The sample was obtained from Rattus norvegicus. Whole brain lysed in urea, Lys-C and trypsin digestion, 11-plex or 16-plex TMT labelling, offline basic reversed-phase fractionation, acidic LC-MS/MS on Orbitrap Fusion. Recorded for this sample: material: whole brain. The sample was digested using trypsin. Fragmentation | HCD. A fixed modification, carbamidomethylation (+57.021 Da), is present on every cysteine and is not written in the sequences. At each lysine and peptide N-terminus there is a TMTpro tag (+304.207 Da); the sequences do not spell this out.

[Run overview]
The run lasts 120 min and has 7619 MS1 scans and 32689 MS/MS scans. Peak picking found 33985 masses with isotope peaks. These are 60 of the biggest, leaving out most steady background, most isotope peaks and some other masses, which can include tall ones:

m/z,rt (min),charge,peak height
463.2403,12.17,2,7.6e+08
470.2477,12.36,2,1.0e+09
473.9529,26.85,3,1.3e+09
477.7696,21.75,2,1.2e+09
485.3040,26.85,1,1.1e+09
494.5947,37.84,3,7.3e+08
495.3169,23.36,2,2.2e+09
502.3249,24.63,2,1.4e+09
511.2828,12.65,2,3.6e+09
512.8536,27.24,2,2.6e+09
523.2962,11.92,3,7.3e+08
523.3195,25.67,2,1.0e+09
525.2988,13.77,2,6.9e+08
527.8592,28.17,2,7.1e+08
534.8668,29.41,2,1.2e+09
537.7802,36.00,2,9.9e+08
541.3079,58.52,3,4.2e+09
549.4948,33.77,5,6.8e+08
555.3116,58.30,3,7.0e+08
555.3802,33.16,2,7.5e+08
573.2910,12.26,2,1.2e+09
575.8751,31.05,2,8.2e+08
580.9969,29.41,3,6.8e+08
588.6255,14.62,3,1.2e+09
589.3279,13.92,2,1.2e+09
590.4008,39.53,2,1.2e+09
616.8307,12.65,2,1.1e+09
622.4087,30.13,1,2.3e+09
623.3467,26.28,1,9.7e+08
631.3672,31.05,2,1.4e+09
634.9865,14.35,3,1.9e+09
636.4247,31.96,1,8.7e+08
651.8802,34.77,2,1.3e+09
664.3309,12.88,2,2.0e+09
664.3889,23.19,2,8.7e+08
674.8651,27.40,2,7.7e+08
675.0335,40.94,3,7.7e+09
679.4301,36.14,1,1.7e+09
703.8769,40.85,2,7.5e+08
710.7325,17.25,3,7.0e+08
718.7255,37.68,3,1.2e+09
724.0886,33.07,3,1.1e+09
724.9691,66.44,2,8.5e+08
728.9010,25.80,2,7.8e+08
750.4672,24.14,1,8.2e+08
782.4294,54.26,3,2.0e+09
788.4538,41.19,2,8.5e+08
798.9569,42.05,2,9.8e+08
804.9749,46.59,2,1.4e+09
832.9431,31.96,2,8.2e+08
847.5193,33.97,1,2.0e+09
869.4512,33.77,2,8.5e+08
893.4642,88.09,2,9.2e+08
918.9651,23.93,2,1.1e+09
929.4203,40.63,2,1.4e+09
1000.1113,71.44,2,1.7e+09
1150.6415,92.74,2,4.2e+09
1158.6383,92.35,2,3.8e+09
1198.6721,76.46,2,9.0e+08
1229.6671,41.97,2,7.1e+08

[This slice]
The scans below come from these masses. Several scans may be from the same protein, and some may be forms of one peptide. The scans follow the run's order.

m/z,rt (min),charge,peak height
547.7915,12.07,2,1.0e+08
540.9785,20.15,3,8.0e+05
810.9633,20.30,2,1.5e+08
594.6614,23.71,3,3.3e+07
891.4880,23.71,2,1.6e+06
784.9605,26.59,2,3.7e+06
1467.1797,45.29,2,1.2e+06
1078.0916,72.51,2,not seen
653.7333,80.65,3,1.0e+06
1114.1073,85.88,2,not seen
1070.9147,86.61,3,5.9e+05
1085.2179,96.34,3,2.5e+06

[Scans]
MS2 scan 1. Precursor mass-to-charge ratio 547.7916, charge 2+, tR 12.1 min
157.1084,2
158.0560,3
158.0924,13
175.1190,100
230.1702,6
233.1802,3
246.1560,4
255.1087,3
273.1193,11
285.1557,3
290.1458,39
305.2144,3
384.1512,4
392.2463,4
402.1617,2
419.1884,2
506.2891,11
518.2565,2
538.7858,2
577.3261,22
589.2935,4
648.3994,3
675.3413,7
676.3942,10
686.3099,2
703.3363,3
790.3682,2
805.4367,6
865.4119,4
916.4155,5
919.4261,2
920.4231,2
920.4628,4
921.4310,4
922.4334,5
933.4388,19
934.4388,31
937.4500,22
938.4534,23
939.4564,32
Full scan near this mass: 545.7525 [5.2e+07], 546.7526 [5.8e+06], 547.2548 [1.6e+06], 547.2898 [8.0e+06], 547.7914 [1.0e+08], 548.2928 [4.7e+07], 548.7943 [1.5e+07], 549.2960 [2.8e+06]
Possible sequences:
- SNAVEDR - 99%
From: CUGBP Elav-like family member 2 (Celf2, Q792H5)
Fragment annotation:
y1-H2O: 157.1084
y1-NH3: 158.0924
y1: 175.1190
y2-NH3: 273.1193
internal NAV: 285.1557
y2: 290.1458
intact tag: 305.2144
b1: 392.2463
y3-NH3: 402.1617
y3: 419.1884
b2: 506.2891
y4: 518.2565
parent-H2O++: 538.7858
b3: 577.3261
y5: 589.2935
a4: 648.3994
b4: 676.3942
y6-NH3: 686.3099
y6: 703.3363
b5: 805.4367
b6: 920.4628

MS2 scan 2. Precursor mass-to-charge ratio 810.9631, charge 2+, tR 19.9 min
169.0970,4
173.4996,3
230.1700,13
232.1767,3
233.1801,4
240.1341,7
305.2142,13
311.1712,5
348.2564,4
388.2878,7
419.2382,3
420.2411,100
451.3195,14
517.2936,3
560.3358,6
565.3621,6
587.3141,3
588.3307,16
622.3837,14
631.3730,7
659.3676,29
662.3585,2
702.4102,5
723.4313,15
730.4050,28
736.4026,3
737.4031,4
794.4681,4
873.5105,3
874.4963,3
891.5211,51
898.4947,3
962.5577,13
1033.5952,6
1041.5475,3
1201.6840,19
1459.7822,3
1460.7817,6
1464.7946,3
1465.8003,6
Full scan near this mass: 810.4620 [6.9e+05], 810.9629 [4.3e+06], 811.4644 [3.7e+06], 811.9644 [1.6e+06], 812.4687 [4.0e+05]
Possible sequences:
- DPAAAPATGNK - 99%
From: 2-oxoglutarate dehydrogenase complex component E1 (Ogdh, A0A8L2R156)
Fragment annotation:
internal PA: 169.0970
internal PAA: 240.1341
intact tag: 305.2142
internal PAAA: 311.1712
b1: 420.2411
y1: 451.3195
b2: 517.2936
a3: 560.3358
y2: 565.3621
b3: 588.3307
y3: 622.3837
a4: 631.3730
b4: 659.3676
a5: 702.4102
y4: 723.4313
b5: 730.4050
y5: 794.4681
y6-H2O: 873.5105
y6-NH3: 874.4963
y6: 891.5211
b7: 898.4947
y7: 962.5577
y8: 1033.5952
y10: 1201.6840

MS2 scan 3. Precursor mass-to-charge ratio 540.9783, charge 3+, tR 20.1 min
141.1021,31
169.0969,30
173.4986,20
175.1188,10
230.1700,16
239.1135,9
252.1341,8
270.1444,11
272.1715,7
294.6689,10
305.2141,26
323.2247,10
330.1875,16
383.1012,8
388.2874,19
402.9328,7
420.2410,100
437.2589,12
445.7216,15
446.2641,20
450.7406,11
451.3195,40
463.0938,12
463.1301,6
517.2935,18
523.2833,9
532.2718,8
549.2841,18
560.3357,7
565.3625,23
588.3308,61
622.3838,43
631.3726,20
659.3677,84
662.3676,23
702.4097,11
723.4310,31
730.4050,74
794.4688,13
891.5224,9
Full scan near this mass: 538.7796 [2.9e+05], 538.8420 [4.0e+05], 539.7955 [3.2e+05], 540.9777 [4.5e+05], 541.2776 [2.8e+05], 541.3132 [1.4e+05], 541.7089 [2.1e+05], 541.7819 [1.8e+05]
Same neutral mass as scan 2, in a different charge state and at about the same time. Recurring here: scan 2's b4, b5, y1, y2, y3, y4, y5 and y6.
Possible sequences:
- DPAAAPATGNK - 99%
From: 2-oxoglutarate dehydrogenase complex component E1 (Ogdh, A0A8L2R156)
Fragment annotation:
internal PA-CO: 141.1021
internal PA: 169.0969
internal PAT-H2O: 252.1341
internal PAT: 270.1444
intact tag: 305.2141
b1: 420.2410
y6-H2O++: 437.2589
y6++: 446.2641
y1: 451.3195
b2: 517.2935
a3: 560.3357
y2: 565.3625
b3: 588.3308
y3: 622.3838
a4: 631.3726
b4: 659.3677
a5: 702.4097
y4: 723.4310
b5: 730.4050
y5: 794.4688
y6: 891.5224

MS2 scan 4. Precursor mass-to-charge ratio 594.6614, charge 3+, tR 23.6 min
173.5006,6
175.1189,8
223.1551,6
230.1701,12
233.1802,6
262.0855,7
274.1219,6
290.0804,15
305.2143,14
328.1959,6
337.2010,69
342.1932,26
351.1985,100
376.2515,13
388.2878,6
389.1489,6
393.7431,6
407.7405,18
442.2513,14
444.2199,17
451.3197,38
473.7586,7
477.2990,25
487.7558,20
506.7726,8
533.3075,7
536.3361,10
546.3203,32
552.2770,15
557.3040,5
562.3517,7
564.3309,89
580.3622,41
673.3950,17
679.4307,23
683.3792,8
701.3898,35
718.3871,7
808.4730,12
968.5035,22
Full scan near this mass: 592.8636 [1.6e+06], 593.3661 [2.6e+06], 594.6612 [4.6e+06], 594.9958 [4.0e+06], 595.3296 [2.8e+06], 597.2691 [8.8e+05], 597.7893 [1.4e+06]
Possible sequences:
- ATSHICEVEK - 99%
From: CAP-Gly domain-containing linker protein 2 (Clip2, O55156)
Fragment annotation:
internal CE-CO: 262.0855
internal IC: 274.1219
internal CE: 290.0804
intact tag: 305.2143
b4-H2O++: 342.1932
b4++: 351.1985
b1: 376.2515
internal CEV: 389.1489
b5++: 407.7405
y1: 451.3197
b2: 477.2990
b6++: 487.7558
a3: 536.3361
b3-H2O: 546.3203
b7++: 552.2770
y2-H2O: 562.3517
b3: 564.3309
y2: 580.3622
a4: 673.3950
y3: 679.4307
b4-H2O: 683.3792
b4: 701.3898
y4: 808.4730
y5: 968.5035

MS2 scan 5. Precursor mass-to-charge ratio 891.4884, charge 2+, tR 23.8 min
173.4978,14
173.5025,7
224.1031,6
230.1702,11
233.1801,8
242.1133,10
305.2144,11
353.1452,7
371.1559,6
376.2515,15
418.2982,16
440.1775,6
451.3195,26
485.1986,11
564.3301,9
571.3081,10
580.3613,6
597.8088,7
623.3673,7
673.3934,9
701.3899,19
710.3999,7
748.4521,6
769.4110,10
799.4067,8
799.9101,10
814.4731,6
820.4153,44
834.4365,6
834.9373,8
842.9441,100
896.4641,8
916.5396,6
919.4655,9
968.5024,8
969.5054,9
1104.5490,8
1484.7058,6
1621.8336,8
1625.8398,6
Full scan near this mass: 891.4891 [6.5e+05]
Same neutral mass as scan 4, at another charge and at about the same time. Recurring here: that scan's b1, b3, b4, y1, y2 and y5.
Possible sequences:
- ATSHICEVEK - 99%
From: CAP-Gly domain-containing linker protein 2 (Clip2, O55156)
Fragment annotation:
intact tag: 305.2144
b1: 376.2515
y1: 451.3195
b3: 564.3301
y2: 580.3613
a4: 673.3934
b4: 701.3899
b5: 814.4731
y5: 968.5024
y5 isotope: 969.5054

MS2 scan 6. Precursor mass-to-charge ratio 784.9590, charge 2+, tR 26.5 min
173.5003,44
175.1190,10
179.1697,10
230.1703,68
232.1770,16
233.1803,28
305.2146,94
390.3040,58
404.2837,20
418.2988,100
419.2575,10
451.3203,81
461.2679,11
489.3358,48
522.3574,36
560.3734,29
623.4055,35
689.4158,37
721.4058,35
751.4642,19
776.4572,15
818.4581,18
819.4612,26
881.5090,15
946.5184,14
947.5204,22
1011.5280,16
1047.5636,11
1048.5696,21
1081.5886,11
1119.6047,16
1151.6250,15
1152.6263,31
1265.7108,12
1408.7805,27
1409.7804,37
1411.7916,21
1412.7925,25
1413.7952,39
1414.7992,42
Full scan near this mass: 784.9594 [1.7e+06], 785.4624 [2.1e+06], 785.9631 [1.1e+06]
Possible sequences:
- IAAEEQTAK - 99%
From: Prkr interacting protein 1 (IL11 inducible) (Prkrip1, A0A8I5ZUA4)
Fragment annotation:
intact tag: 305.2146
a1: 390.3040
b1: 418.2988
y1: 451.3203
b2: 489.3358
y2: 522.3574
b3: 560.3734
y3: 623.4055
b4: 689.4158
y4: 751.4642
b5: 818.4581
b6: 946.5184
b7: 1047.5636
y8: 1151.6250

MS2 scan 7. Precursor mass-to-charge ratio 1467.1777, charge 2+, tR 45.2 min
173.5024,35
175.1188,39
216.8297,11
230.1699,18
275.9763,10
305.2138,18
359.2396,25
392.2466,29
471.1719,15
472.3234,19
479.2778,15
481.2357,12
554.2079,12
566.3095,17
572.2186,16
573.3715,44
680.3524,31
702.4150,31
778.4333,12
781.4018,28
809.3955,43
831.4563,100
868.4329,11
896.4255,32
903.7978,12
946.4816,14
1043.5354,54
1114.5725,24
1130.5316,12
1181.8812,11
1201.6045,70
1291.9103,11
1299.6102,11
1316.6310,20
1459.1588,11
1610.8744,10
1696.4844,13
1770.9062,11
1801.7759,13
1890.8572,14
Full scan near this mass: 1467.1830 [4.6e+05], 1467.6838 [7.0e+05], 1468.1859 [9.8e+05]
Possible sequences:
- SSSNESFSSNQSADSAPDEETLALR - 99%
From: SBF1/SBF2 domain-containing protein (6430548M08Rikl, A6IZL7)
Fragment annotation:
y1: 175.1188
intact tag: 305.2138
y3: 359.2396
b1: 392.2466
internal PDEE: 471.1719
y4: 472.3234
b2: 479.2778
b3: 566.3095
internal PDEET: 572.2186
y5: 573.3715
b4: 680.3524
y6: 702.4150
a5: 781.4018
b5: 809.3955
y7: 831.4563
a6: 868.4329
b6: 896.4255
y8: 946.4816
y9: 1043.5354
y10: 1114.5725
b8: 1130.5316
y11: 1201.6045
y12-NH3: 1299.6102
y12: 1316.6310
b15-H2O: 1801.7759

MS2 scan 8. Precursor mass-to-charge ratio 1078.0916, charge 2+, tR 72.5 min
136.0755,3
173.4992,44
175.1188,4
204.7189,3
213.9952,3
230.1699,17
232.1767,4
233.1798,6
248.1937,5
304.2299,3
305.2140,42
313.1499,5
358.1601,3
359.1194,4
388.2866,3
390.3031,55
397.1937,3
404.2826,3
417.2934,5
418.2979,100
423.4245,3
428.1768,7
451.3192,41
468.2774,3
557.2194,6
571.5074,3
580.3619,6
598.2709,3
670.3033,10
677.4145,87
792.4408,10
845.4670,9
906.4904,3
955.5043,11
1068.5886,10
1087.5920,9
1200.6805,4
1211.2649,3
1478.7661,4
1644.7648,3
Possible sequences:
- IPTNDELLYDPEK - 99%
From: Eapp protein (Eapp, A0A8I6ADN6)
Fragment annotation:
immonium Y: 136.0755
intact tag: 305.2140
internal PTN: 313.1499
internal DEL: 358.1601
internal NDE: 359.1194
a1: 390.3031
b1: 418.2979
internal PTND: 428.1768
y1: 451.3192
internal PTNDE: 557.2194
y2: 580.3619
internal PTNDEL: 670.3033
y3: 677.4145
y4: 792.4408
b5: 845.4670
y5: 955.5043
y6: 1068.5886
b7: 1087.5920
b8: 1200.6805
b10: 1478.7661

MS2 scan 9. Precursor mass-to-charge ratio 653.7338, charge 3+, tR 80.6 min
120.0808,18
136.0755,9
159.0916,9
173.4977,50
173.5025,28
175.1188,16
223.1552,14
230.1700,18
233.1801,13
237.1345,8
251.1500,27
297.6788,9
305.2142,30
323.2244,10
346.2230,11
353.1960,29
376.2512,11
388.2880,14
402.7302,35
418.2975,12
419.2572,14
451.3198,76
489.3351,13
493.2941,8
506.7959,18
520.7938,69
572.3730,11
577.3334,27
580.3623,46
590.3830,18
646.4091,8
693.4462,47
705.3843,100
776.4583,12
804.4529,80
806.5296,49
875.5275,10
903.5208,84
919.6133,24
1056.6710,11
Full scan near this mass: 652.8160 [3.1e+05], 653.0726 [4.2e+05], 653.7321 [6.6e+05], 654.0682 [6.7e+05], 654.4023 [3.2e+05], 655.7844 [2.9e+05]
Possible sequences:
- NTGQVVHLLLEK - 99%
From: Tyrosine-protein phosphatase non-receptor type 13 (Ptpn13, G3V9S3)
Fragment annotation:
internal HL-CO: 223.1552
internal VH: 237.1345
internal HL: 251.1500
intact tag: 305.2142
b1: 419.2572
y1: 451.3198
b7++: 520.7938
y2: 580.3623
y3: 693.4462
b4: 705.3843
a5: 776.4583
b5: 804.4529
y4: 806.5296
a6: 875.5275
b6: 903.5208
y5: 919.6133
y6: 1056.6710

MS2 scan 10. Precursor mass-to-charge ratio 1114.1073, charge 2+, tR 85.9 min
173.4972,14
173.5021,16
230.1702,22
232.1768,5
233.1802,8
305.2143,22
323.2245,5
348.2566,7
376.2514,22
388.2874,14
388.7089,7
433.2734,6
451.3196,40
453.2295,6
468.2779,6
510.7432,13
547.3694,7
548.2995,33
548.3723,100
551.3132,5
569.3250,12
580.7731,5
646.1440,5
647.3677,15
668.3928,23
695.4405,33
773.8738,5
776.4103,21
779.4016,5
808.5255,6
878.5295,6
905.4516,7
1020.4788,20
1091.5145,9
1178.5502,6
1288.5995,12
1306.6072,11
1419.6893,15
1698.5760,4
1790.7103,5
Possible sequences:
- AGDVEEDASQLIFPK - 99%
From: RNA polymerase II subunit D (Polr2d, D4A259)
Fragment annotation:
intact tag: 305.2143
a1: 348.2566
b1: 376.2514
b2: 433.2734
y1: 451.3196
b3: 548.2995
y2: 548.3723
b4: 647.3677
y3: 695.4405
b5: 776.4103
y4: 808.5255
b6: 905.4516
b7: 1020.4788
b8: 1091.5145
b9: 1178.5502
b10-H2O: 1288.5995
b10: 1306.6072
b11: 1419.6893

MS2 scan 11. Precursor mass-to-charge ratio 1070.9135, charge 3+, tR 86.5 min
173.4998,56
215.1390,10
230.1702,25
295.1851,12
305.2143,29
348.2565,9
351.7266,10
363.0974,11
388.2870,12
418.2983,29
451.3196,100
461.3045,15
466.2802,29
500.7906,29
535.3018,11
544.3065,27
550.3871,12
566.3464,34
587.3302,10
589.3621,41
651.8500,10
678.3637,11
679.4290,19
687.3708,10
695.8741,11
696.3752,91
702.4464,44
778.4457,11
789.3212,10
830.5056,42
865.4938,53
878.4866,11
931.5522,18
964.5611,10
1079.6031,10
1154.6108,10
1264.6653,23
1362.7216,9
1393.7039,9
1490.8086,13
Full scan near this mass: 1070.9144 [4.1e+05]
Possible sequences:
- GVQIQTSSSQAVLTLEGENVGELDK - 99%
From: Calsyntenin-1 (Clstn1, Q6Q0N0)
Fragment annotation:
internal LT: 215.1390
intact tag: 305.2143
y1: 451.3196
b2: 461.3045
y2: 566.3464
b3: 589.3621
y3: 679.4290
b4: 702.4464
b5: 830.5056
y5: 865.4938
b6: 931.5522
y6: 964.5611
y9: 1264.6653
y10: 1393.7039
b12: 1490.8086

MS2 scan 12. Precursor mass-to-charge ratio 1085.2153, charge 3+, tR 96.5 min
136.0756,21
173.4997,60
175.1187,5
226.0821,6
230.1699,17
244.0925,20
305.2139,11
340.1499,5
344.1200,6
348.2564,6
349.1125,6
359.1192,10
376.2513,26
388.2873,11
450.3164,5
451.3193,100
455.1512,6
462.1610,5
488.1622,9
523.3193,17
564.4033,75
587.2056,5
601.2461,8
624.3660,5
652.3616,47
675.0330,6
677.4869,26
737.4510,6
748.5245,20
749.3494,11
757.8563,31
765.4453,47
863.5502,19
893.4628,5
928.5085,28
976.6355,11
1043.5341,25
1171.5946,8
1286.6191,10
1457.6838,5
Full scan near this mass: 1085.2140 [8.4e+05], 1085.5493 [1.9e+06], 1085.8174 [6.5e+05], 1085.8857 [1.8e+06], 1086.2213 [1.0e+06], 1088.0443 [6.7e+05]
Possible sequences:
- AFELYDQDGNGYIDENELDALLK - 99%
From: Calbindin (Calb1, P07171)
Fragment annotation:
immonium Y: 136.0756
internal DQ: 244.0925
intact tag: 305.2139
internal DGNG: 344.1200
a1: 348.2564
internal DQD: 359.1192
b1: 376.2513
y1: 451.3193
internal DENE: 488.1622
b2: 523.3193
y2: 564.4033
a3: 624.3660
b3: 652.3616
y3: 677.4869
a4: 737.4510
y4: 748.5245
b4: 765.4453
y5: 863.5502
b5: 928.5085
y6: 976.6355
b6: 1043.5341
b7: 1171.5946
b8: 1286.6191
b10: 1457.6838

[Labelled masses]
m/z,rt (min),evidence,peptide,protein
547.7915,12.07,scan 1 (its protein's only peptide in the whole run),SNAVEDR,Celf2 (rests on one peptide)
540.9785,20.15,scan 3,DPAAAPATGNK,Ogdh
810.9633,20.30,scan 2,DPAAAPATGNK,Ogdh
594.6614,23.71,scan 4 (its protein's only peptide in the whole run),ATSHICEVEK,Clip2 (rests on one peptide)
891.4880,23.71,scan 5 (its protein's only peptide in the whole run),ATSHICEVEK,Clip2 (rests on one peptide)
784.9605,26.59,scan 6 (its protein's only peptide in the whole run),IAAEEQTAK,Prkrip1 (rests on one peptide)
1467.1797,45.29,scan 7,SSSNESFSSNQSADSAPDEETLALR,SBF1/SBF2 domain-containing protein (A6IZL7)
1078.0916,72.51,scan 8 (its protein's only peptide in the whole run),IPTNDELLYDPEK,Eapp (rests on one peptide)
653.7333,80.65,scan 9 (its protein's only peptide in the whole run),NTGQVVHLLLEK,Ptpn13 (rests on one peptide)
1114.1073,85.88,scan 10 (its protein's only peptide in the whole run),AGDVEEDASQLIFPK,Polr2d (rests on one peptide)
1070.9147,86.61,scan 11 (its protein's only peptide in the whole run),GVQIQTSSSQAVLTLEGENVGELDK,Clstn1 (rests on one peptide)
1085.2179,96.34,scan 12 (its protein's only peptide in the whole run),AFELYDQDGNGYIDENELDALLK,Calb1 (rests on one peptide)